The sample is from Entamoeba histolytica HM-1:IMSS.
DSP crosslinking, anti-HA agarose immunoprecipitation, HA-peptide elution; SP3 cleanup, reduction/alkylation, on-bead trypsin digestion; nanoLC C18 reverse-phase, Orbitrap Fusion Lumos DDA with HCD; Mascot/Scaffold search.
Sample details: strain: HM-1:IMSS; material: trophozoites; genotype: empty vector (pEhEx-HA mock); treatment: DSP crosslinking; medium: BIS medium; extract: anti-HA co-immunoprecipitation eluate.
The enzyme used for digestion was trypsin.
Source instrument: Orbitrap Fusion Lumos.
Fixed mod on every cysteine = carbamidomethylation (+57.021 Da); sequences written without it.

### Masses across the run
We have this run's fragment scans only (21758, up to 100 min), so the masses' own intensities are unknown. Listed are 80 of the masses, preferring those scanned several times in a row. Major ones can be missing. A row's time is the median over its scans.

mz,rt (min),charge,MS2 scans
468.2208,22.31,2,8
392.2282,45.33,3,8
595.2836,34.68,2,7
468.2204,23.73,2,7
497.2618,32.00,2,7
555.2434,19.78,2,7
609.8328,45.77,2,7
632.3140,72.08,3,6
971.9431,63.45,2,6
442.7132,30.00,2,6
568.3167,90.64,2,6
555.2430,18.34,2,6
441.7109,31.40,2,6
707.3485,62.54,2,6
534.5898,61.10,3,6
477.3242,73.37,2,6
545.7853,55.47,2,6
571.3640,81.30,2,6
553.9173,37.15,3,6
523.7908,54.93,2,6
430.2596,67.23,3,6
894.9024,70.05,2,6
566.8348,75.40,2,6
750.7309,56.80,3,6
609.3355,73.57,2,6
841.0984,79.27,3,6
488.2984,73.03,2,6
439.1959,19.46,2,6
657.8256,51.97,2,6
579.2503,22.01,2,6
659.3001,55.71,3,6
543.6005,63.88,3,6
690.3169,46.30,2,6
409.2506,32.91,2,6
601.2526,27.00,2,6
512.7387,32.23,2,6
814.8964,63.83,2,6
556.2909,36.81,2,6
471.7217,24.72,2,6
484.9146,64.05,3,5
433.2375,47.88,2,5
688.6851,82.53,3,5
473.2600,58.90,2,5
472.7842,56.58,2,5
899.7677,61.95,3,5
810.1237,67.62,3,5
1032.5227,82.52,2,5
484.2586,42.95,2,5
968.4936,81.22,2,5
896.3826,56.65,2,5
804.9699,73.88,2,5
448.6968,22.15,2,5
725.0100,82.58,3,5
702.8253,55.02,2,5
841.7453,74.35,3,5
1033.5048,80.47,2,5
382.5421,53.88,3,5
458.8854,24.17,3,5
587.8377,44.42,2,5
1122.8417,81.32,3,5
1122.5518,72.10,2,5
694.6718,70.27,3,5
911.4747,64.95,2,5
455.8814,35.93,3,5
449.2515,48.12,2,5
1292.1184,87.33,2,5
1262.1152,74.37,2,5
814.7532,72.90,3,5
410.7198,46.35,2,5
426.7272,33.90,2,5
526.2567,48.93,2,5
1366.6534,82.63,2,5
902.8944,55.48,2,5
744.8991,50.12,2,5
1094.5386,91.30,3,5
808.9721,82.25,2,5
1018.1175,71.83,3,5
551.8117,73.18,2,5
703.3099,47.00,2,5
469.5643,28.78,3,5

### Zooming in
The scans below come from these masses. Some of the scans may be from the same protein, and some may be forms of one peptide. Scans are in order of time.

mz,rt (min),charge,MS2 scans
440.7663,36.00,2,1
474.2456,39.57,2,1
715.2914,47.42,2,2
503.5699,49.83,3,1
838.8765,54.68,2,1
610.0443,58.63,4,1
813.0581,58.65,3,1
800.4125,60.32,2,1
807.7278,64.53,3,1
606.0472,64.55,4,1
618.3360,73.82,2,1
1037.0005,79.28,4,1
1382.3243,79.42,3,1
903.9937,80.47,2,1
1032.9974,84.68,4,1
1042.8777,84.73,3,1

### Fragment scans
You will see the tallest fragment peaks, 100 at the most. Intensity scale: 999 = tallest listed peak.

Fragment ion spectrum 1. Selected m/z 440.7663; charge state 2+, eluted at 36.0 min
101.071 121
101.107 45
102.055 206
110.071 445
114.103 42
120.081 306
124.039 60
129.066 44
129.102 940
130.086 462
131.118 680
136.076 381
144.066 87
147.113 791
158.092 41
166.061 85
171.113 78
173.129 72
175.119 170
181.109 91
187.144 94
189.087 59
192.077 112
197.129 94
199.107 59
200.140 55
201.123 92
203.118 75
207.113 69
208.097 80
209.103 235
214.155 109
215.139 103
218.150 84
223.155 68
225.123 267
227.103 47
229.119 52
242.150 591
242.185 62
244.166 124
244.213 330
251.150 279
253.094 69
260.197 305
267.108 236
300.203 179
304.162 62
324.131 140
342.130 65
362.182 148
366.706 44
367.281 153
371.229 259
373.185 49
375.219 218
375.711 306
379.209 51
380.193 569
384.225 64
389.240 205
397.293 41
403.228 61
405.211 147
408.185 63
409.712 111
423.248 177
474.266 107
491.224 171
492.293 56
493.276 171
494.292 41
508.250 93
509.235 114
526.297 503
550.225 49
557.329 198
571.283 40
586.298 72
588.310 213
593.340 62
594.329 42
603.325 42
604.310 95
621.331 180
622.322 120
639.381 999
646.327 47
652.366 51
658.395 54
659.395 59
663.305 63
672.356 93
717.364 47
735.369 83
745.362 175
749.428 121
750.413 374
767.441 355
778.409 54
Peptide call: LQLHELK (very high)
From: Aspartate--ammonia ligase, putative (EHI_148470, C4LT17)
Explained peaks: 101.071 imm Q | 101.107 imm K | 102.055 imm E | 110.071 imm H | 129.102 y1-H2O | 130.086 y1-NH3 | 147.113 y1 | 214.155 a2 | 225.123 b2-NH3 | 242.150 b2 | 242.185 y2-H2O | 260.197 y2 | 362.182 internal-LHE-H2O | 371.229 y3-H2O | 375.219 y6-H2O++ | 375.711 y6-NH3++ | 379.209 internal-QLH | 380.193 internal-LHE | 384.225 y6++ | 389.240 y3 | 492.293 b4 | 493.276 internal-LHEL | 508.250 internal-QLHE | 526.297 y4 | 593.340 a5 | 603.325 b5-H2O | 604.310 b5-NH3 | 621.331 b5 | 639.381 y5 | 749.428 y6-H2O | 750.413 y6-NH3 | 767.441 y6

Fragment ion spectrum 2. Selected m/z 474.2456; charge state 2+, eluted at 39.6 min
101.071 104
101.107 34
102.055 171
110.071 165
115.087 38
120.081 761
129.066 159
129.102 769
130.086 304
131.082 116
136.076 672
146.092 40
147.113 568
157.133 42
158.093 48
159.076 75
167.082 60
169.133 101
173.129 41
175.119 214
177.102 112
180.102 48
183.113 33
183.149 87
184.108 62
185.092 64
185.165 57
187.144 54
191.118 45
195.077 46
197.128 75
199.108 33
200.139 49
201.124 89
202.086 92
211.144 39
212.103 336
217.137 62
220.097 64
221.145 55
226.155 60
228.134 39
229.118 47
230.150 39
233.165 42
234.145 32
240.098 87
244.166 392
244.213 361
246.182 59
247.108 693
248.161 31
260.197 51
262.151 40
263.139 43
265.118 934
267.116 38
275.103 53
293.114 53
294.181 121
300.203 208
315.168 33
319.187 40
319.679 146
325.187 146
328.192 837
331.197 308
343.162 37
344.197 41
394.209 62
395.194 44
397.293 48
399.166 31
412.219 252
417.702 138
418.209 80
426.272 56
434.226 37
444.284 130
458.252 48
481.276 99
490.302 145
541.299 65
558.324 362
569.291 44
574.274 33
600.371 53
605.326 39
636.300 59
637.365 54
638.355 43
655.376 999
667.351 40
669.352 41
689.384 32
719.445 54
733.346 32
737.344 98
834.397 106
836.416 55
Peptide call: EYPNLSPK (very high)
From: Aspartate--ammonia ligase, putative (EHI_148470, C4LT17)
Explained peaks: 101.107 imm K | 102.055 a1 | 129.102 y1-H2O | 130.086 y1-NH3 | 136.076 imm Y | 147.113 y1 | 167.082 internal-SP-H2O | 173.129 internal-LS-CO | 183.113 internal-LS-H2O | 184.108 internal-PN-CO | 185.092 internal-SP | 200.139 internal-NL-CO | 201.124 internal-LS | 212.103 internal-PN | 226.155 y2-H2O | 228.134 internal-NL | 244.166 y2 | 265.118 a2 | 275.103 b2-H2O | 293.114 b2 | 315.168 internal-NLS | 319.187 y6-H2O++ | 319.679 y6-NH3++ | 325.187 internal-PNL | 328.192 y6++ | 331.197 y3 | 412.219 internal-PNLS | 426.272 y4-H2O | 444.284 y4 | 541.299 y5-NH3 | 558.324 y5 | 637.365 y6-H2O | 638.355 y6-NH3 | 655.376 y6

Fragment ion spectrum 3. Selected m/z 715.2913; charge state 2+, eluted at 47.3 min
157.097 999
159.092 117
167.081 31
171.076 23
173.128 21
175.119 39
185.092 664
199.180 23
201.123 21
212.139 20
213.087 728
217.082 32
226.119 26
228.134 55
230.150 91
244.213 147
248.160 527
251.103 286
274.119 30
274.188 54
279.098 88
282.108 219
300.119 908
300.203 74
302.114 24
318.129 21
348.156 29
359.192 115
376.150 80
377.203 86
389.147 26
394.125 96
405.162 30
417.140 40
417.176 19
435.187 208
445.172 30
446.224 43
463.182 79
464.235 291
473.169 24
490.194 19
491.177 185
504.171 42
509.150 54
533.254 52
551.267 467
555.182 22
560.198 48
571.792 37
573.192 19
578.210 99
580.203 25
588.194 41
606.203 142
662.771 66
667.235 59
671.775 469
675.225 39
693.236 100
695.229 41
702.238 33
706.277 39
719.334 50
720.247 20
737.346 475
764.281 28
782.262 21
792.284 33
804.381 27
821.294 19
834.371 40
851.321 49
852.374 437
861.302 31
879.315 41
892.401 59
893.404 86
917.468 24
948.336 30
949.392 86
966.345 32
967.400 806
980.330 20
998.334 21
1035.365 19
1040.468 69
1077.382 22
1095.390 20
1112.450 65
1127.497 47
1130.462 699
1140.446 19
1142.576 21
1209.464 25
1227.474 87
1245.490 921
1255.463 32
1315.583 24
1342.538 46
Peptide call: SPDYDDWSSETK (very high)
From: Aspartate--ammonia ligase, putative (EHI_148470, C4LT17)
Explained peaks: 157.097 a2 | 159.092 imm W | 167.081 b2-H2O | 185.092 b2 | 213.087 internal-PD | 217.082 internal-SE | 230.150 y2-H2O | 248.160 y2 | 251.103 internal-DY-CO | 274.119 internal-WS | 279.098 internal-DY | 282.108 b3-H2O | 300.119 b3 | 302.114 internal-DW | 318.129 internal-SET | 359.192 y3-H2O | 376.150 internal-PDY | 377.203 y3 | 389.147 internal-DWS | 394.125 internal-DYD | 405.162 internal-SSET | 417.140 internal-DDW | 435.187 a4 | 445.172 b4-H2O | 446.224 y4-H2O | 463.182 b4 | 464.235 y4 | 490.194 internal-WSSE | 491.177 internal-PDYD | 504.171 internal-DDWS | 509.150 internal-DYDD | 533.254 y5-H2O | 551.267 y5 | 560.198 b5-H2O | 578.210 b5 | 580.203 internal-YDDW | 606.203 internal-PDYDD | 662.771 y11-H2O++ | 671.775 y11++ | 675.225 b6-H2O | 693.236 b6 | 719.334 y6-H2O | 737.346 y6 | 792.284 internal-PDYDDW | 851.321 a7 | 852.374 y7 | 861.302 b7-H2O | 879.315 b7 | 948.336 b8-H2O | 949.392 y8-H2O | 966.345 b8 | 967.400 y8 | 1035.365 b9-H2O | 1112.450 y9-H2O | 1130.462 y9 | 1227.474 y10-H2O | 1245.490 y10 | 1342.538 y11

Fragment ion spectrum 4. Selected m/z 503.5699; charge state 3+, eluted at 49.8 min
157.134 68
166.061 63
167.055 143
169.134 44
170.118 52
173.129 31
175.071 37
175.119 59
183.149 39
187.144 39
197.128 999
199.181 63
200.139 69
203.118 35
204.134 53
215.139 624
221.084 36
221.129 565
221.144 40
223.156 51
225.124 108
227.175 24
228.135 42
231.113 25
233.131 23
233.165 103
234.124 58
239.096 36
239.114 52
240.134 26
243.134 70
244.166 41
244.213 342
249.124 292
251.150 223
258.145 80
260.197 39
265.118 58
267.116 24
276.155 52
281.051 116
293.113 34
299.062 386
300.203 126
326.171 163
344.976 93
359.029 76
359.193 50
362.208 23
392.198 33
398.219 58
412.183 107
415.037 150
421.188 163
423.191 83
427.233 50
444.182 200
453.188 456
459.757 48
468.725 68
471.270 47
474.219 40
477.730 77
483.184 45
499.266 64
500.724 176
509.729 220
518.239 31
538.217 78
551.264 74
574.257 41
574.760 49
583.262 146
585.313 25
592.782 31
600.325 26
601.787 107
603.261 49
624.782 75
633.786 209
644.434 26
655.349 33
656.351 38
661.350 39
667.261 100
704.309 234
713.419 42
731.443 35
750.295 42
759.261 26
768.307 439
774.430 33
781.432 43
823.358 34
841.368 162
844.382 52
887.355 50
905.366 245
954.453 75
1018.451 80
Peptide call: EITFLHTEDM[Oxidation]EK (very high)
From: Aspartate--ammonia ligase, putative (EHI_148470, C4LT17)
Explained peaks: 215.139 a2 | 225.124 b2-H2O | 243.134 b2 | 258.145 y2-H2O | 276.155 y2 | 326.171 b3-H2O | 359.193 y3-CH4SO | 362.208 internal-ITF | 398.219 internal-FLH | 421.188 y7-CH4SO++ | 423.191 y3 | 444.182 y7-H2O++ | 453.188 y7++ | 474.219 y4-CH4SO | 477.730 y8-CH4SO++ | 483.184 internal-HTED | 499.266 internal-TFLH | 500.724 y8-H2O++ | 509.729 y8++ | 538.217 y4 | 551.264 y9-CH4SO++ | 574.257 y9-H2O++ | 574.760 y9-H2O++ M+1 | 583.262 y9++ | 601.787 y10-CH4SO++ | 603.261 y5-CH4SO | 624.782 y10-H2O++ | 633.786 y10++ | 667.261 y5 | 704.309 y6-CH4SO | 750.295 y6-H2O | 768.307 y6 | 841.368 y7-CH4SO | 887.355 y7-H2O | 905.366 y7 | 954.453 y8-CH4SO | 1018.451 y8

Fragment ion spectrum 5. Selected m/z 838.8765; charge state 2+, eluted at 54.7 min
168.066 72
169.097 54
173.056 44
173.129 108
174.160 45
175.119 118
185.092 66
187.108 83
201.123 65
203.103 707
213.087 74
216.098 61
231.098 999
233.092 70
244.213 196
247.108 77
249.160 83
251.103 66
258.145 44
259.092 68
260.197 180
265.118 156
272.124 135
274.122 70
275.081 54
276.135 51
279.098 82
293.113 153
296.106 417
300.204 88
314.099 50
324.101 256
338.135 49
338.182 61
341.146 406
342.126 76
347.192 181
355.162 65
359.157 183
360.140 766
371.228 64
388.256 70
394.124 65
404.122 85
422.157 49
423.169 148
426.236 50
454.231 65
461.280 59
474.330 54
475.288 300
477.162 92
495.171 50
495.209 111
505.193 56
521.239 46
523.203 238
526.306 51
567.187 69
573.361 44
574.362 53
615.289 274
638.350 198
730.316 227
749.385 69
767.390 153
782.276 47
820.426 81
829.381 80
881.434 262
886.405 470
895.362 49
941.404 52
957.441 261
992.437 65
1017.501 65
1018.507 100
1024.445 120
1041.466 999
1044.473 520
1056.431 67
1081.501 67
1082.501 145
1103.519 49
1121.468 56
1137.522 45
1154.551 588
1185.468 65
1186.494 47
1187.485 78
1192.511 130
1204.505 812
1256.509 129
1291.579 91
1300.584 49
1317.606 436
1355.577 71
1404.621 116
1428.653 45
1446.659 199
Peptide call: TEEYICNEYSQLK (very high)
From: Aspartate--ammonia ligase, putative (EHI_148470, C4LT17)
Explained peaks: 203.103 a2 | 213.087 b2-H2O | 216.098 internal-SQ | 231.098 b2 | 233.092 internal-YS-H2O | 251.103 internal-YS | 259.092 internal-EE | 260.197 y2 | 265.118 internal-EY-CO | 274.122 internal-IC | 275.081 internal-CN | 293.113 internal-EY | 342.126 b3-H2O | 360.140 b3 | 371.228 y3-NH3 | 388.256 y3 | 404.122 internal-CNE | 422.157 internal-EEY | 475.288 y4 | 495.209 a4 | 505.193 b4-H2O | 521.239 y8++ | 523.203 b4 | 567.187 internal-CNEY | 638.350 y5 | 749.385 y6-H2O | 767.390 y6 | 881.434 y7 | 1024.445 y8-NH3 | 1041.466 y8 | 1137.522 y9-NH3 | 1154.551 y9 | 1300.584 y10-NH3 | 1317.606 y10 | 1428.653 y11-H2O | 1446.659 y11
Further peaks fit a co-eluting peptide: GDVSICSAGVDYNYR (2+, m/z 838.37): 173.056 b2 | 175.119 y1 | 272.124 b3 | 338.182 y2 | 359.157 b4 | 615.289 y4 | 730.316 y5 | 829.381 y6 | 886.405 y7 | 957.441 y8 | 1044.473 y9 | 1204.505 y10 | 1404.621 y12

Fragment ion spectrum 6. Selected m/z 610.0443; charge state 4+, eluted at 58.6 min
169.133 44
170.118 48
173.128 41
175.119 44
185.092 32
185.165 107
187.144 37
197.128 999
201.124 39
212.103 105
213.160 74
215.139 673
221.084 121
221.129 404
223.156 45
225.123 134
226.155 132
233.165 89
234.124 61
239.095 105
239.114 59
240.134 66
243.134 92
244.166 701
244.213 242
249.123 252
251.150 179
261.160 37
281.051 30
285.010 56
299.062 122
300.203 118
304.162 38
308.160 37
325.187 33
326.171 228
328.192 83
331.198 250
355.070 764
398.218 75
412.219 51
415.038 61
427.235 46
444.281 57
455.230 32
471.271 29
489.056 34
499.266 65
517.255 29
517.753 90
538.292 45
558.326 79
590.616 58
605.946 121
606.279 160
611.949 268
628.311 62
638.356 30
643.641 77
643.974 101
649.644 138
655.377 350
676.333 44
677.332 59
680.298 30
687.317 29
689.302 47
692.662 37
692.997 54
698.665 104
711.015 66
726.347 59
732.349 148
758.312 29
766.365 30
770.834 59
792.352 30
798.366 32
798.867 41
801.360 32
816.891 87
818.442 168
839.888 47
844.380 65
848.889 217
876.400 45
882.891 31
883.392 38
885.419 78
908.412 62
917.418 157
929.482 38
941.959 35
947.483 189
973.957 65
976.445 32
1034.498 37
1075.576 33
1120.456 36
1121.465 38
Compared with scan 4, this peptide measures about 928.46 Da heavier. Recurring here: that scan's b2. Shifted by that mass, divided by the ion's charge: that scan's y7++ to 917.418 (y15++ here), y8++ to 973.957 (y16++ here).
Peptide call: EITFLHTEDM[Oxidation]EKEYPNLSPK (very high)
From: Aspartate--ammonia ligase, putative (EHI_148470, C4LT17)
Explained peaks: 173.128 internal-LS-CO | 185.092 internal-SP | 201.124 internal-LS | 212.103 internal-PN | 215.139 a2 | 221.129 internal-TF-CO | 223.156 internal-LH-CO | 225.123 b2-H2O | 226.155 y2-H2O | 233.165 internal-FL-CO | 239.114 internal-HT | 243.134 b2 | 244.166 y2 | 249.123 internal-TF | 251.150 internal-LH | 261.160 internal-FL | 325.187 internal-PNL | 326.171 b3-H2O | 328.192 y6++ | 331.198 y3 | 398.218 internal-FLH | 412.219 internal-PNLS | 444.281 y4 | 499.266 internal-TFLH | 538.292 y9++ | 558.326 y5 | 611.949 y15+++ | 638.356 y6-NH3 | 649.644 y16+++ | 655.377 y6 | 676.333 y11++ | 698.665 y17+++ | 732.349 y18+++ | 766.365 y13-CH4SO++ | 798.366 y13++ | 798.867 y13++ M+1 | 801.360 b13-H2O++ | 816.891 y14-CH4SO++ | 818.442 y7 | 839.888 y14-H2O++ | 848.889 y14++ | 882.891 b14-H2O++ | 883.392 b14-NH3++ | 885.419 y15-CH4SO++ | 908.412 y15-H2O++ | 917.418 y15++ | 941.959 y16-CH4SO++ | 947.483 y8 | 973.957 y16++ | 1075.576 y9

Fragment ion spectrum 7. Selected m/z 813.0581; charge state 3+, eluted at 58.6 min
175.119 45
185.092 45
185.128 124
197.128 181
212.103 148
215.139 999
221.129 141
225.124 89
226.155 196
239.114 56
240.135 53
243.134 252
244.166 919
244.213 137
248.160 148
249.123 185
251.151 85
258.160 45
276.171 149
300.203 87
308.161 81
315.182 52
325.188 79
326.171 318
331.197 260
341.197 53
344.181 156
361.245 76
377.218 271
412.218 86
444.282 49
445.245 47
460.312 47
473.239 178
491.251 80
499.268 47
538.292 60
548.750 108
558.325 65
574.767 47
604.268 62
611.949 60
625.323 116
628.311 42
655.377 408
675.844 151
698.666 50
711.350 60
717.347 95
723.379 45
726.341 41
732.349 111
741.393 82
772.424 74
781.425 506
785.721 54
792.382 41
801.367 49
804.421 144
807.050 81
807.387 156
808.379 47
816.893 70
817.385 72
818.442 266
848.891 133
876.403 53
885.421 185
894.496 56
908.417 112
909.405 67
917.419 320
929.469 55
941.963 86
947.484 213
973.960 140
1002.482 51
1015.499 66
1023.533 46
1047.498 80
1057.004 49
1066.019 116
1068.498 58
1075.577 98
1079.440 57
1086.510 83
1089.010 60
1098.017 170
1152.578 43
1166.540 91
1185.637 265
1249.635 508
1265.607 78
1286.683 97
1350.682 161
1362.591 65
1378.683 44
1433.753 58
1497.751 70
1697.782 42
Same neutral mass as scan 6, in a different charge state and at about the same time. Recurring here: that scan's y8, y9, y9++, y14++, y15++, y16++, y17+++ and y18+++.
Peptide call: EITFLHTEDM[Oxidation]EKEYPNLSPK (very high)
From: Aspartate--ammonia ligase, putative (EHI_148470, C4LT17)
Explained peaks: 185.092 internal-SP | 212.103 internal-PN | 215.139 a2 | 221.129 internal-TF-CO | 225.124 b2-H2O | 226.155 y2-H2O | 239.114 internal-HT | 243.134 b2 | 244.166 y2 | 249.123 internal-TF | 251.151 internal-LH | 325.188 internal-PNL | 326.171 b3-H2O | 331.197 y3 | 344.181 b3 | 412.218 internal-PNLS | 444.282 y4 | 473.239 b4-H2O | 491.251 b4 | 499.268 internal-TFLH | 538.292 y9++ | 558.325 y5 | 655.377 y6 | 698.666 y17+++ | 723.379 b6-H2O | 732.349 y18+++ | 741.393 b6 | 801.367 b13-H2O++ | 807.050 precursor-H2O+++ | 807.387 precursor-NH3+++ | 816.893 y14-CH4SO++ | 818.442 y7 | 848.891 y14++ | 885.421 y15-CH4SO++ | 908.417 y15-H2O++ | 917.419 y15++ | 929.469 y8-H2O | 941.963 y16-CH4SO++ | 947.484 y8 | 973.960 y16++ | 1015.499 y17-CH4SO++ | 1047.498 y17++ | 1066.019 y18-CH4SO++ | 1068.498 b9-H2O | 1075.577 y9 | 1086.510 b9 | 1098.017 y18++ | 1362.591 b11
Further peaks fit a co-eluting peptide: KFTPEEISSM[Oxidation]VLTK (2+, m/z 813.43): 248.160 y2 | 276.171 b2 | 361.245 y3 | 377.218 b3 | 460.312 y4 | 894.496 y8 | 1023.533 y9 | 1152.578 y10 | 1166.540 b10 | 1249.635 y11 | 1265.607 b11 | 1350.682 y12 | 1378.683 b12 | 1497.751 y13

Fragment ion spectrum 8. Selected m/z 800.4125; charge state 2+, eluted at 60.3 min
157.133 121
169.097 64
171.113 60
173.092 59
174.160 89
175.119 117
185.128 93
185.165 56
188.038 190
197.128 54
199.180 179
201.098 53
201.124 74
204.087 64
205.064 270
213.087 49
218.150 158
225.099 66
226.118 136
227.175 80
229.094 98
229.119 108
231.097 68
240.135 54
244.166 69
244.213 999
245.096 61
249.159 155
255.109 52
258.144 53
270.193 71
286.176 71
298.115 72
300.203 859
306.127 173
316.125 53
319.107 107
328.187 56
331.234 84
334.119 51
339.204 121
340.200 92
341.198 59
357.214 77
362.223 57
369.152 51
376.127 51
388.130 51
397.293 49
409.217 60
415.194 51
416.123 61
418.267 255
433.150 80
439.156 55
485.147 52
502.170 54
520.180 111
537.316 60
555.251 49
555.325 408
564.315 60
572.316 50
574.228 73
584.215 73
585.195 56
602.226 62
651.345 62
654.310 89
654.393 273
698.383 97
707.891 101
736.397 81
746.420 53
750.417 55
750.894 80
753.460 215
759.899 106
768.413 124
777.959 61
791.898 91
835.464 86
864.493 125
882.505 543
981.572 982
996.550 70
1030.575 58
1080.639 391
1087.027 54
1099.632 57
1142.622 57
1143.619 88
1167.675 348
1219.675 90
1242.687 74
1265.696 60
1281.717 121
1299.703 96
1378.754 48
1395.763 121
Peptide call: GM[Oxidation]NNSVVEVVHSLAK (very high)
From: Aspartate--ammonia ligase, putative (EHI_148470, C4LT17)
Explained peaks: 157.133 internal-LA-CO | 185.128 internal-LA | 201.098 internal-NN-CO | 201.124 y2-NH3 | 205.064 b2 | 218.150 y2 | 225.099 internal-HS | 229.094 internal-NN | 229.119 internal-VE | 255.109 b3-CH4SO | 286.176 internal-SVV | 298.115 internal-NNS-H2O | 316.125 internal-NNS | 319.107 b3 | 328.187 internal-VVE | 331.234 y3 | 369.152 b4-CH4SO | 376.127 internal-M[Oxidation]NN | 409.217 internal-HSLA | 415.194 internal-NNSV | 416.123 b4-NH3 | 418.267 y4 | 433.150 b4 | 502.170 b5-H2O | 520.180 b5 | 537.316 y5-H2O | 555.251 b6-CH4SO | 555.325 y5 | 602.226 b6-NH3 | 654.393 y6 | 698.383 y13++ | 753.460 y7 | 768.413 precursor-CH4SO++ | 791.898 precursor-NH3++ | 864.493 y8-H2O | 882.505 y8 | 981.572 y9 | 1080.639 y10 | 1167.675 y11 | 1281.717 y12 | 1395.763 y13

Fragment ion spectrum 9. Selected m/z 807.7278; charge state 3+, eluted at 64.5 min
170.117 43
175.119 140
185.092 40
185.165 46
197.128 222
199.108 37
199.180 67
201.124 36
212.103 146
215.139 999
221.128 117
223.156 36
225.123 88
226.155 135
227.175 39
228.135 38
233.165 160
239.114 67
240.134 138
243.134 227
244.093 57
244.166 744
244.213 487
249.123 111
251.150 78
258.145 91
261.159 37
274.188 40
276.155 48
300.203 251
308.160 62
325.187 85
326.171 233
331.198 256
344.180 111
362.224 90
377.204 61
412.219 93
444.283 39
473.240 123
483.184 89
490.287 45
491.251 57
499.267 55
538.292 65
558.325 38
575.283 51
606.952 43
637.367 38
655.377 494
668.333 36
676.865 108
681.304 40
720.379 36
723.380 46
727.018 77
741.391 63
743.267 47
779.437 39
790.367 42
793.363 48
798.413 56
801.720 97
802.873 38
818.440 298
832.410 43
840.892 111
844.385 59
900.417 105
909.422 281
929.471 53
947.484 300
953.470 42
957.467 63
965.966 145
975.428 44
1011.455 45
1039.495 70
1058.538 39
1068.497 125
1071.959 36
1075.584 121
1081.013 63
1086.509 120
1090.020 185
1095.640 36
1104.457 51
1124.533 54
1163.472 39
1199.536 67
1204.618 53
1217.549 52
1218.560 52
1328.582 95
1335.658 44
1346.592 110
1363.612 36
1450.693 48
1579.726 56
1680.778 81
Compared with scan 6, the neutral mass is about 15.99 Da lighter. The peaks in common include that scan's y3, y4, y5, y6, y7, y8, y9 and y9++. Shifted by that mass, divided by the ion's charge: scan 6's y11++ to 668.333, y13++ to 790.367, y14++ to 840.892, y15++ to 909.422, y16++ to 965.966.
Peptide call: EITFLHTEDMEKEYPNLSPK (very high)
From: Aspartate--ammonia ligase, putative (EHI_148470, C4LT17)
Explained peaks: 185.092 internal-SP | 201.124 internal-LS | 212.103 internal-PN | 215.139 a2 | 221.128 internal-TF-CO | 223.156 internal-LH-CO | 225.123 b2-H2O | 226.155 y2-H2O | 228.135 internal-NL | 233.165 internal-FL-CO | 239.114 internal-HT | 240.134 internal-EK-H2O | 243.134 b2 | 244.166 y2 | 249.123 internal-TF | 251.150 internal-LH | 258.145 internal-EK | 261.159 internal-FL | 325.187 internal-PNL | 326.171 b3-H2O | 331.198 y3 | 344.180 b3 | 412.219 internal-PNLS | 444.283 y4 | 473.240 b4-H2O | 483.184 internal-HTED | 491.251 b4 | 499.267 internal-TFLH | 538.292 y9++ | 558.325 y5 | 637.367 y6-H2O | 655.377 y6 | 668.333 y11++ | 723.380 b6-H2O | 727.018 y18+++ | 741.391 b6 | 790.367 y13++ | 793.363 b13-H2O++ | 801.720 precursor-H2O+++ | 818.440 y7 | 840.892 y14++ | 900.417 y15-H2O++ | 909.422 y15++ | 929.471 y8-H2O | 947.484 y8 | 953.470 b8-H2O | 965.966 y16++ | 1039.495 y17++ | 1068.497 b9-H2O | 1075.584 y9 | 1086.509 b9 | 1090.020 y18++ | 1199.536 b10-H2O | 1204.618 y10 | 1217.549 b10 | 1218.560 b10 M+1 | 1328.582 b11-H2O | 1335.658 y11 | 1346.592 b11 | 1450.693 y12 | 1579.726 y13 | 1680.778 y14

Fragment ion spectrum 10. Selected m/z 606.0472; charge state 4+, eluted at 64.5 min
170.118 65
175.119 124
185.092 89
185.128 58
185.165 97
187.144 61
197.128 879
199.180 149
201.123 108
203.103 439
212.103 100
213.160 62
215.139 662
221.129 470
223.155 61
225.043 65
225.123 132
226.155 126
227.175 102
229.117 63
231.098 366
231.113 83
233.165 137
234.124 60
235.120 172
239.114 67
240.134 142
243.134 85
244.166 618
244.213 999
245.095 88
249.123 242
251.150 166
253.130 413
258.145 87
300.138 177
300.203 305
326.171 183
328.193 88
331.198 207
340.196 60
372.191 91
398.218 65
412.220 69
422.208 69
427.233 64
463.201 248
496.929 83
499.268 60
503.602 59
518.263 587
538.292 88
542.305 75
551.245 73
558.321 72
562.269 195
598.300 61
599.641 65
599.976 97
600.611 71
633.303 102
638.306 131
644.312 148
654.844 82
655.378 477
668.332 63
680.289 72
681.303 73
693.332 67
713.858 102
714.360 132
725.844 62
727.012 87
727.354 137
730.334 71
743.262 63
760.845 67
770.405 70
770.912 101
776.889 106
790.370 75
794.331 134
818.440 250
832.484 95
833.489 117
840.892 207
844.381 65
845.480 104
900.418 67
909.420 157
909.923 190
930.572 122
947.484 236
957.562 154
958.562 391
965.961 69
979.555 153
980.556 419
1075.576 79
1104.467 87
Same neutral mass as scan 9, in a different charge state and at about the same time. Shared peaks include scan 9's y9, y9++, y11++, y13++, y14++, y15++, y16++ and y18+++.
Peptide call: EITFLHTEDMEKEYPNLSPK (very high)
From: Aspartate--ammonia ligase, putative (EHI_148470, C4LT17)
Explained peaks: 215.139 a2 | 225.123 b2-H2O | 226.155 y2-H2O | 243.134 b2 | 244.166 y2 | 326.171 b3-H2O | 328.193 y6++ | 331.198 y3 | 398.218 internal-FLH | 412.220 internal-PNLS | 499.268 internal-TFLH | 518.263 internal-KEYP | 538.292 y9++ | 558.321 y5 | 644.312 y16+++ | 655.378 y6 | 668.332 y11++ | 693.332 y17+++ | 725.844 y12++ | 727.012 y18+++ | 790.370 y13++ | 818.440 y7 | 840.892 y14++ | 900.418 y15-H2O++ | 909.420 y15++ | 909.923 y15++ M+1 | 947.484 y8 | 965.961 y16++ | 1075.576 y9

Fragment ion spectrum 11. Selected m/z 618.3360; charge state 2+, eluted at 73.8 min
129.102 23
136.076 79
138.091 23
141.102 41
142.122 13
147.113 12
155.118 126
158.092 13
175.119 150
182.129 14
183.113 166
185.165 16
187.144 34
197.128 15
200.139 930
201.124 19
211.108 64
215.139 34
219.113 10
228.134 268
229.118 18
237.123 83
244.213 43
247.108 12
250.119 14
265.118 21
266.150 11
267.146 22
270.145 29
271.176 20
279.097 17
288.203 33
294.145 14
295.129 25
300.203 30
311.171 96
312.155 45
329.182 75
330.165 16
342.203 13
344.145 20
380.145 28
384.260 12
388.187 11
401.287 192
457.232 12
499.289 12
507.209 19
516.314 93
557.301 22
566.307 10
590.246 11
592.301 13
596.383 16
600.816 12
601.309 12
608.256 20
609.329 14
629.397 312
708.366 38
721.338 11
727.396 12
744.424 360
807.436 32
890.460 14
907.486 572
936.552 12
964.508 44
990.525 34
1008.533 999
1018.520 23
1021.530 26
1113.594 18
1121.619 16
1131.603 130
Peptide call: NLTYDLDLLR (very high)
From: Aspartate--ammonia ligase, putative (EHI_148470, C4LT17)
Explained peaks: 136.076 imm Y | 158.092 y1-NH3 | 175.119 y1 | 187.144 internal-LT-CO | 197.128 internal-LT-H2O | 200.139 a2 | 201.124 internal-DL-CO | 211.108 b2-NH3 | 215.139 internal-LT | 228.134 b2 | 229.118 internal-DL | 237.123 internal-TY-CO | 247.108 internal-TY-H2O | 265.118 internal-TY | 271.176 y2-NH3 | 279.097 internal-YD | 288.203 y2 | 311.171 b3-H2O | 312.155 b3-NH3 | 329.182 b3 | 342.203 internal-LDL | 344.145 internal-DLD | 380.145 internal-TYD | 384.260 y3-NH3 | 401.287 y3 | 457.232 internal-DLDL | 499.289 y4-NH3 | 507.209 internal-YDLD | 516.314 y4 | 590.246 b5-NH3 | 609.329 precursor-H2O++ | 629.397 y5 | 727.396 y6-NH3 | 744.424 y6 | 890.460 y7-NH3 | 907.486 y7 | 990.525 y8-H2O | 1008.533 y8 | 1121.619 y9

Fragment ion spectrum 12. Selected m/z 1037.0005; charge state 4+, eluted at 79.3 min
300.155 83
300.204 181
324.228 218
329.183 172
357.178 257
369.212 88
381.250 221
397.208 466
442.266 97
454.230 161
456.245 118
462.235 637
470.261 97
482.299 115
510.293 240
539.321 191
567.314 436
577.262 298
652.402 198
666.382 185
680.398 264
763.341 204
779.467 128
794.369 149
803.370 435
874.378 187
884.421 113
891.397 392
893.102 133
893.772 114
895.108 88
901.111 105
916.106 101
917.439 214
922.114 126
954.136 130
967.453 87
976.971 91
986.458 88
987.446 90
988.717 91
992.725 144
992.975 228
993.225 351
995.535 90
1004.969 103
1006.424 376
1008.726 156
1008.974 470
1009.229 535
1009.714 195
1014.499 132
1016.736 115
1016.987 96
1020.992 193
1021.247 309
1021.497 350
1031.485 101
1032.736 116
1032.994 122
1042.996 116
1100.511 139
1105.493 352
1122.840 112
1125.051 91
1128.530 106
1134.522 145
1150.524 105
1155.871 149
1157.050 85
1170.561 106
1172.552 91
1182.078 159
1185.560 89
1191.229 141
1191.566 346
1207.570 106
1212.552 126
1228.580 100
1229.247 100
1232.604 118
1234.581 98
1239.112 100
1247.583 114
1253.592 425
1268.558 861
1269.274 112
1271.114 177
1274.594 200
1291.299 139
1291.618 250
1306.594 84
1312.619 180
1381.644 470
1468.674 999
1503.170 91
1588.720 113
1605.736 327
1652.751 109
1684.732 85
Peptide call: IPIGEGIVTDM[Oxidation]NAIRPM[Oxidation]EDLDNIHSIYVDQWDWEK (very high)
From: Aspartate--ammonia ligase, putative (EHI_148470, C4LT17)
Explained peaks: 300.155 internal-IGE | 324.228 b3 | 357.178 internal-IGEG | 381.250 b4 | 397.208 internal-PIGE | 454.230 internal-PIGEG | 456.245 internal-LDNI | 462.235 y3 | 482.299 a5 | 510.293 b5 | 539.321 a6 | 567.314 b6 | 577.262 y4 | 652.402 a7 | 680.398 b7 | 763.341 y5 | 779.467 b8 | 794.369 y12-H2O++ | 803.370 y12++ | 874.378 y6-NH3 | 891.397 y6 | 893.102 b24+++ | 922.114 b25+++ | 976.971 b18-NH3++ | 995.535 b10 | 1006.424 y7 | 1008.726 y34++++ | 1008.974 y34++++ M+1 | 1009.229 y34++++ M+2 | 1020.992 precursor-CH4SO++++ | 1021.247 precursor-CH4SO++++ M+1 | 1021.497 precursor-CH4SO++++ M+2 | 1032.736 precursor-NH3++++ | 1032.994 precursor-NH3++++ M+1 | 1042.996 b19++ | 1105.493 y8 | 1122.840 y27+++ | 1155.871 y28+++ | 1157.050 b21++ | 1228.580 b32+++ | 1268.558 y9 | 1274.594 y32+++ | 1381.644 y10 | 1468.674 y11 | 1588.720 y12-NH3 | 1605.736 y12

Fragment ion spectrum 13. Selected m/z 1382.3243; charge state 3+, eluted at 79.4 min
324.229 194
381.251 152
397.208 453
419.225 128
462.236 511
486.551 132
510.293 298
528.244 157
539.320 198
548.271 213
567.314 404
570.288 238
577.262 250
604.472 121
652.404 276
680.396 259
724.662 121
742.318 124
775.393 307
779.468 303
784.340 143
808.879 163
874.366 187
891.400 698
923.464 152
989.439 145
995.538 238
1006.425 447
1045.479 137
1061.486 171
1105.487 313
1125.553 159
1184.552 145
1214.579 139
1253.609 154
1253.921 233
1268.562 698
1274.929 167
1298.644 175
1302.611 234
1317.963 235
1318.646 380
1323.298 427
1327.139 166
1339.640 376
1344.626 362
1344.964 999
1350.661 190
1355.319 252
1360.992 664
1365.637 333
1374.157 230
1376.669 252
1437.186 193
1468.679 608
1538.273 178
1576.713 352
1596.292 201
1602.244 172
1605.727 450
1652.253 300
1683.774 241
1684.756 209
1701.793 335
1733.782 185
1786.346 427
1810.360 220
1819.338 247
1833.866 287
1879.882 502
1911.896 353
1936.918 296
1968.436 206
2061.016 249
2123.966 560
Same neutral mass as scan 12, in a different charge state and at about the same time. The peaks in common include scan 12's y3, y4, y6, y7, y8, y9, y11 and y12.
Peptide call: IPIGEGIVTDM[Oxidation]NAIRPM[Oxidation]EDLDNIHSIYVDQWDWEK (high)
From: Aspartate--ammonia ligase, putative (EHI_148470, C4LT17)
Explained peaks: 324.229 b3 | 381.251 b4 | 397.208 internal-PIGE | 462.236 y3 | 510.293 b5 | 539.320 a6 | 567.314 b6 | 577.262 y4 | 652.404 a7 | 680.396 b7 | 779.468 b8 | 874.366 y6-NH3 | 891.400 y6 | 995.538 b10 | 1006.425 y7 | 1105.487 y8 | 1268.562 y9 | 1344.626 y34+++ | 1344.964 y34+++ M+1 | 1360.992 precursor-CH4SO+++ | 1374.157 b25-NH3++ | 1376.669 precursor-NH3+++ | 1468.679 y11 | 1605.727 y12 | 1683.774 y27++ | 1701.793 y13-NH3 | 1833.866 b32-NH3++

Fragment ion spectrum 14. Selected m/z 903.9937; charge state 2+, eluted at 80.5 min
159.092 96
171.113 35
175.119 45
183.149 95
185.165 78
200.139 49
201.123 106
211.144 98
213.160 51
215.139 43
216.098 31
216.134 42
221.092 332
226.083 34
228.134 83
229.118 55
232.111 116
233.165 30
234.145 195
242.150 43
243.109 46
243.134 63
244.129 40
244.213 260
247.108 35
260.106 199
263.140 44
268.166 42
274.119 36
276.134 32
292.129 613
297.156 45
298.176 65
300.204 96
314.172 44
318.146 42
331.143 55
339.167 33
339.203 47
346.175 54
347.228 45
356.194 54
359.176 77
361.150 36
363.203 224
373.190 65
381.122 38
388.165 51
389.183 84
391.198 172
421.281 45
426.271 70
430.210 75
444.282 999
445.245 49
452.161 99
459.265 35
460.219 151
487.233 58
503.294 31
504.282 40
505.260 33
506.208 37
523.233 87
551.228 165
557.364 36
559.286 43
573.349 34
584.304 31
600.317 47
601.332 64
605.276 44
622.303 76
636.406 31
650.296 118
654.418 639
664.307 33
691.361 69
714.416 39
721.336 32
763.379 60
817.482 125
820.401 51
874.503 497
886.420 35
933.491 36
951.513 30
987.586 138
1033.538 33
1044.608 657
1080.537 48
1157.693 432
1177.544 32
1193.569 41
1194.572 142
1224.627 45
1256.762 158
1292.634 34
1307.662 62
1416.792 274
Peptide call: YGAVCVIGIGYPLPLSK (very high)
From: Aspartate--ammonia ligase, putative (EHI_148470, C4LT17)
Explained peaks: 171.113 internal-AV | 183.149 internal-PL-CO | 185.165 internal-VI-CO | 201.123 internal-LS | 211.144 internal-PL | 213.160 internal-VI | 216.134 y2-H2O | 221.092 b2 | 228.134 internal-GAV | 232.111 internal-VC-CO | 234.145 y2 | 260.106 internal-VC | 274.119 b3-H2O | 292.129 b3 | 298.176 internal-PLS | 318.146 internal-GYP | 331.143 internal-AVC | 347.228 y3 | 359.176 internal-VCV | 363.203 a4 | 373.190 b4-H2O | 388.165 internal-GAVC | 391.198 b4 | 421.281 internal-PLPL | 426.271 y4-H2O | 430.210 internal-AVCV | 444.282 y4 | 523.233 a5 | 551.228 b5 | 557.364 y5 | 622.303 a6 | 636.406 y6-H2O | 650.296 b6 | 654.418 y6 | 763.379 b7 | 817.482 y7 | 820.401 b8 | 874.503 y8 | 933.491 b9 | 987.586 y9 | 1044.608 y10 | 1157.693 y11 | 1256.762 y12 | 1416.792 y13

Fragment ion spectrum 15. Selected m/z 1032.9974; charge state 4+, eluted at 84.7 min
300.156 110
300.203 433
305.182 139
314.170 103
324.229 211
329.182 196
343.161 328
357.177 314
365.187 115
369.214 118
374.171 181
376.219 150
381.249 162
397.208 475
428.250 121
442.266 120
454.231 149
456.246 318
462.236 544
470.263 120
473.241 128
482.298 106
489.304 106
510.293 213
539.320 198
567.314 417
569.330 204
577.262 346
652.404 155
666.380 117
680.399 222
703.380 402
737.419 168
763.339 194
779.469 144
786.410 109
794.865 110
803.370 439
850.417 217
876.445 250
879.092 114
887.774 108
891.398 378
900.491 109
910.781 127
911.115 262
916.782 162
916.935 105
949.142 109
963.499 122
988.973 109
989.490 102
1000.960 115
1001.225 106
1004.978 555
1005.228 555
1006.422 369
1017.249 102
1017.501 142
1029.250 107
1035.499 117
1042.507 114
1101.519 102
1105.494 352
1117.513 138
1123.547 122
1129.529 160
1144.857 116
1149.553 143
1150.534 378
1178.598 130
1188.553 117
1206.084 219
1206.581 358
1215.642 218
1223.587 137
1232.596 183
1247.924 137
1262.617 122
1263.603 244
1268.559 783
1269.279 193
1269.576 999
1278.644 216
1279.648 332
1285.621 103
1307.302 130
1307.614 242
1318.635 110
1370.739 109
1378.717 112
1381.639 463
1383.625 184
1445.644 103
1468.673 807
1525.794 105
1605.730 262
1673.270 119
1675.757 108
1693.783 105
Peptide call: IPIGEGIVTDMNAIRPM[Oxidation]EDLDNIHSIYVDQWDWEK (low) or IPIGEGIVTDM[Oxidation]NAIRPMEDLDNIHSIYVDQWDWEK (low)
The site of the modification is ambiguous.
From: Aspartate--ammonia ligase, putative (EHI_148470, C4LT17)
Explained peaks, taking the likeliest candidate: 300.156 internal-IGE | 324.229 b3 | 343.161 internal-LDN | 357.177 internal-IGEG | 381.249 b4 | 397.208 internal-PIGE | 454.231 internal-PIGEG | 456.246 internal-LDNI | 462.236 y3 | 482.298 a5 | 510.293 b5 | 539.320 a6 | 567.314 b6 | 577.262 y4 | 652.404 a7 | 680.399 b7 | 763.339 y5 | 779.469 b8 | 794.865 y12-NH3++ | 803.370 y12++ | 887.774 b24+++ | 891.398 y6 | 916.782 b25+++ | 916.935 y14++ | 1006.422 y7 | 1105.494 y8 | 1117.513 y27+++ | 1150.534 y28+++ | 1206.084 b22++ | 1206.581 b22++ M+1 | 1223.587 b12-NH3 | 1262.617 b23++ | 1268.559 y9 | 1381.639 y10 | 1468.673 y11 | 1605.730 y12 | 1675.757 y27++

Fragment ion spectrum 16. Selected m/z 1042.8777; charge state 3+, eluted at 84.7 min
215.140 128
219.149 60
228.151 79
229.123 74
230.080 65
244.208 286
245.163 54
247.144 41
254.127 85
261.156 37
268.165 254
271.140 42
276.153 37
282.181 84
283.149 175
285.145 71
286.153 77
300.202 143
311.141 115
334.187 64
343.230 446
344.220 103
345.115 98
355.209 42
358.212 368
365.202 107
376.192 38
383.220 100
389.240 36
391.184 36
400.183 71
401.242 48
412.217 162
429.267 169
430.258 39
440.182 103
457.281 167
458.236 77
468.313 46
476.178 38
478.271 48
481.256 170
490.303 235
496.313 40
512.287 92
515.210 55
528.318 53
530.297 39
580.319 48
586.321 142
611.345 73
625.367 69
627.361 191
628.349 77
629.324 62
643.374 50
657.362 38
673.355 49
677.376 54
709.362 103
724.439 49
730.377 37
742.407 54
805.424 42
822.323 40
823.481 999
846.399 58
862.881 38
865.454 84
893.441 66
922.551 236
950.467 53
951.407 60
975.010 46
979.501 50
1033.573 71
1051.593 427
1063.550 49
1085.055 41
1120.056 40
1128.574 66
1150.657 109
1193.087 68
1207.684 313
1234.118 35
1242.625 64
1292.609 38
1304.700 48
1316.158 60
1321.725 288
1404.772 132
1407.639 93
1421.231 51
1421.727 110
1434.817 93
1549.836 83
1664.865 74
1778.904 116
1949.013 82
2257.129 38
Peptide call: ITAPLFVESGYGLNDDLNGVEVPVHFPVK (very high)
From: Aspartate--ammonia ligase, putative (EHI_148470, C4LT17)
Explained peaks: 215.140 b2 | 219.149 internal-FV-CO | 247.144 internal-FV | 268.165 b3-H2O | 271.140 internal-NGV | 282.181 internal-APL | 334.187 internal-PVH | 343.230 y3 | 355.209 y6-NH3++ | 358.212 internal-PLF | 400.183 internal-GLND | 457.281 internal-PLFV | 481.256 internal-PVHF | 490.303 y4 | 496.313 b5 | 586.321 internal-PLFVE | 625.367 b6-H2O | 627.361 y5 | 673.355 internal-PLFVES | 677.376 internal-PVHFPV | 724.439 b7-H2O | 823.481 y7 | 922.551 y8 | 975.010 y18++ | 1051.593 y9 | 1085.055 y20++ | 1120.056 y21-NH3++ | 1128.574 y21++ | 1150.657 y10 | 1193.087 y22++ | 1207.684 y11 | 1234.118 y23-NH3++ | 1242.625 y23++ | 1304.700 y12-NH3 | 1316.158 y24++ | 1321.725 y12 | 1421.231 y26++ | 1421.727 y26++ M+1 | 1434.817 y13 | 1549.836 y14 | 1664.865 y15 | 1778.904 y16 | 1949.013 y18

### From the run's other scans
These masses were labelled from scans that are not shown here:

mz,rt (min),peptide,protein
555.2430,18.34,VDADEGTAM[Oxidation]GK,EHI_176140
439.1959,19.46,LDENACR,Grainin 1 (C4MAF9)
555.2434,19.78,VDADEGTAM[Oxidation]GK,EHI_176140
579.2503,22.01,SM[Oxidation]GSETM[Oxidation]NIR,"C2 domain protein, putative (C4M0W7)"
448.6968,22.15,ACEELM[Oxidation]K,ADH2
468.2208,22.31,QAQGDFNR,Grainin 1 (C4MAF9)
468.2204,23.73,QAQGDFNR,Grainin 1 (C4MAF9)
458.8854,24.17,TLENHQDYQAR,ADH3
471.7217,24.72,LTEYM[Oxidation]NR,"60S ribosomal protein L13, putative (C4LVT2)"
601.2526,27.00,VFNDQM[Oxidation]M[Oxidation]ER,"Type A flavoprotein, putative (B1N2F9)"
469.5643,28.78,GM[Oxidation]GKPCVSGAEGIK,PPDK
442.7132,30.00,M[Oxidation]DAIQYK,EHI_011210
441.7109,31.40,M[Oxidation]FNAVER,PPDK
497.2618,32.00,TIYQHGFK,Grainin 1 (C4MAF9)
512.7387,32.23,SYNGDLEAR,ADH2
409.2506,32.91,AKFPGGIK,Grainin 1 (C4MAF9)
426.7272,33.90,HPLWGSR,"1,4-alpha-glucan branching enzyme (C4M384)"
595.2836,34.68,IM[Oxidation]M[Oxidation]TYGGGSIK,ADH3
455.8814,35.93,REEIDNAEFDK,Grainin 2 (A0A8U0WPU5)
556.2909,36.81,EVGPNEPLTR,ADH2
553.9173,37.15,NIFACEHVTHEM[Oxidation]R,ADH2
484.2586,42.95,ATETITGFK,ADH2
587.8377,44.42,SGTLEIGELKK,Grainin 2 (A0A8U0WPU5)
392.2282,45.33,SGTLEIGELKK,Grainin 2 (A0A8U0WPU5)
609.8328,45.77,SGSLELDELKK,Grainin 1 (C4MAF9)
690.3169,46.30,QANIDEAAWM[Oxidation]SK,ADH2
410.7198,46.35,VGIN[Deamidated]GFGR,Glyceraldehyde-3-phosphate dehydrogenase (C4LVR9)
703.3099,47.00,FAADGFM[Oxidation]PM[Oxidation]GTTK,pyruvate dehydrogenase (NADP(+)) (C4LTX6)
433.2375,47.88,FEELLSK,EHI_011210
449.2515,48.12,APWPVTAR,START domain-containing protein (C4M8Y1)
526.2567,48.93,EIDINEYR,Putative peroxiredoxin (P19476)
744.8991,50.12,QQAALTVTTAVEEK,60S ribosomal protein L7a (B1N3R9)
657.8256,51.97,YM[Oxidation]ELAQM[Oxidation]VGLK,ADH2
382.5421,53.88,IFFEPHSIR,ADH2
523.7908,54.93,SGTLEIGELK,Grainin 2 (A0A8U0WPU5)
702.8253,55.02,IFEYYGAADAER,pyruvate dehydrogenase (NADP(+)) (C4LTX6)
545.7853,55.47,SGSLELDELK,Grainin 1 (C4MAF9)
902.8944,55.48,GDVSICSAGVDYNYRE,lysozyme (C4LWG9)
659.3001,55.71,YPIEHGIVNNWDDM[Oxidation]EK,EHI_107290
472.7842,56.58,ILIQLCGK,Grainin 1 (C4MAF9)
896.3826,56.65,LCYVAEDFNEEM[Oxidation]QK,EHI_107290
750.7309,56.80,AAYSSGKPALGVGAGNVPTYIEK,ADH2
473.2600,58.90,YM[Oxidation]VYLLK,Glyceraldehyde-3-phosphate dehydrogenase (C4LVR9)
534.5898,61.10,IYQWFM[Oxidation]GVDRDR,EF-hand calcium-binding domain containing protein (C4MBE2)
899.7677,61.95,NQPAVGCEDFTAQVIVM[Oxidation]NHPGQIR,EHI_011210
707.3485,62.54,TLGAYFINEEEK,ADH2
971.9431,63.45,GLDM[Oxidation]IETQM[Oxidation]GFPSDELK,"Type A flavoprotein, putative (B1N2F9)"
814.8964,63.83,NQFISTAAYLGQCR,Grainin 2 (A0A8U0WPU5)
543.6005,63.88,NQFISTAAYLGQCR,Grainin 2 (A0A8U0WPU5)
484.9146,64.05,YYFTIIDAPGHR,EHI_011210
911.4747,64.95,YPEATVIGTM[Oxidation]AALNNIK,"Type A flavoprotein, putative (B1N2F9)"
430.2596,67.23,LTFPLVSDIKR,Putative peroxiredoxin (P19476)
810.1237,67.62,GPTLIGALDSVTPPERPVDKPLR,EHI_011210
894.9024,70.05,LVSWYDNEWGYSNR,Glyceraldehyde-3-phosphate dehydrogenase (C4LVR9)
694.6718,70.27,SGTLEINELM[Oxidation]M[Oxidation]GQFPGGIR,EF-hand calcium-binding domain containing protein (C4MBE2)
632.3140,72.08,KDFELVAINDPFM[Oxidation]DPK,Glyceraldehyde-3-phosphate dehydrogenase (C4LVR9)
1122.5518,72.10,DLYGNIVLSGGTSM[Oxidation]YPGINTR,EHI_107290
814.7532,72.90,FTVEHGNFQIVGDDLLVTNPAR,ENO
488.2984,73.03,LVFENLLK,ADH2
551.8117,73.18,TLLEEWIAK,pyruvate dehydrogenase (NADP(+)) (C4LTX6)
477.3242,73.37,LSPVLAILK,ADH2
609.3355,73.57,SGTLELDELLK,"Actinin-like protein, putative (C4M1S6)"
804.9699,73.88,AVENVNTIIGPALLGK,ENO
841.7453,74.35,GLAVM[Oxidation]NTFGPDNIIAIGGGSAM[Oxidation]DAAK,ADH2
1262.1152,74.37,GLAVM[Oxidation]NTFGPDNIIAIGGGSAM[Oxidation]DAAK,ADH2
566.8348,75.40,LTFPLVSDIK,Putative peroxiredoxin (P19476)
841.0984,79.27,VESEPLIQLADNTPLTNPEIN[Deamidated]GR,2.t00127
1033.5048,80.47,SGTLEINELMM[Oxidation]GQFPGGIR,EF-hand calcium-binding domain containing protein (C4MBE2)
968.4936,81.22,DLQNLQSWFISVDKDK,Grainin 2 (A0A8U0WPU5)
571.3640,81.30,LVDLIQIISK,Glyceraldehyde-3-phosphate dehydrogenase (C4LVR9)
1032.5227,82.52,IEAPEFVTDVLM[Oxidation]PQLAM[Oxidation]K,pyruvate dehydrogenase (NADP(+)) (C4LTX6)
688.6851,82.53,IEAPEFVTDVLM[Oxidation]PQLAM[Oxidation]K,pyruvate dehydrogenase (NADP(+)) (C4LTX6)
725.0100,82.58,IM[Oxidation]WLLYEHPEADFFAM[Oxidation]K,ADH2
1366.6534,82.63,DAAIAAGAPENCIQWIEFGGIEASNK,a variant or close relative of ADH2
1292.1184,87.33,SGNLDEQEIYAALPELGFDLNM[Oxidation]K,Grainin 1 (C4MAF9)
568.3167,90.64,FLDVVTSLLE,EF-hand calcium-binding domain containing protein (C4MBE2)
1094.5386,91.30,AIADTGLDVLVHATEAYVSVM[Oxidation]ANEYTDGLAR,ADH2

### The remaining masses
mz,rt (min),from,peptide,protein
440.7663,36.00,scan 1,LQLHELK,"Aspartate--ammonia ligase, putative (C4LT17)"
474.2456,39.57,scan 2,EYPNLSPK,"Aspartate--ammonia ligase, putative (C4LT17)"
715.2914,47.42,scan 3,SPDYDDWSSETK,"Aspartate--ammonia ligase, putative (C4LT17)"
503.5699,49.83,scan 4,EITFLHTEDM[Oxidation]EK,"Aspartate--ammonia ligase, putative (C4LT17)"
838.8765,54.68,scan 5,TEEYICNEYSQLK,"Aspartate--ammonia ligase, putative (C4LT17)"
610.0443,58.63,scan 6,EITFLHTEDM[Oxidation]EKEYPNLSPK,"Aspartate--ammonia ligase, putative (C4LT17)"
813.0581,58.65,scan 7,EITFLHTEDM[Oxidation]EKEYPNLSPK,"Aspartate--ammonia ligase, putative (C4LT17)"
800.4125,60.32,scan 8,GM[Oxidation]NNSVVEVVHSLAK,"Aspartate--ammonia ligase, putative (C4LT17)"
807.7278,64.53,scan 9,EITFLHTEDMEKEYPNLSPK,"Aspartate--ammonia ligase, putative (C4LT17)"
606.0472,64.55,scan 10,EITFLHTEDMEKEYPNLSPK,"Aspartate--ammonia ligase, putative (C4LT17)"
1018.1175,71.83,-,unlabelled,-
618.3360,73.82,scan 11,NLTYDLDLLR,"Aspartate--ammonia ligase, putative (C4LT17)"
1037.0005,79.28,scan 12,IPIGEGIVTDM[Oxidation]NAIRPM[Oxidation]EDLDNIHSIYVDQWDWEK,"Aspartate--ammonia ligase, putative (C4LT17)"
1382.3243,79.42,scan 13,IPIGEGIVTDM[Oxidation]NAIRPM[Oxidation]EDLDNIHSIYVDQWDWEK,"Aspartate--ammonia ligase, putative (C4LT17)"
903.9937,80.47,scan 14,YGAVCVIGIGYPLPLSK,"Aspartate--ammonia ligase, putative (C4LT17)"
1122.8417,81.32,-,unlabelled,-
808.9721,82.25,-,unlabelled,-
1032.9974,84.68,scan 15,IPIGEGIVTDMNAIRPM[Oxidation]EDLDNIHSIYVDQWDWEK (site uncertain),"Aspartate--ammonia ligase, putative (C4LT17)"
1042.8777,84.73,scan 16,ITAPLFVESGYGLNDDLNGVEVPVHFPVK,"Aspartate--ammonia ligase, putative (C4LT17)"

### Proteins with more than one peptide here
- Scans 1, 2, 3, 4, 5, 6, 7, 8, 9, 10, 11, 12, 13, 14, 15 and 16: 11 peptides of Aspartate--ammonia ligase, putative (EHI_148470, C4LT17). These scans cover residues 32-85, 89-130, 156-168, 174-193, 203-219 and 226-237 of its 345 residues.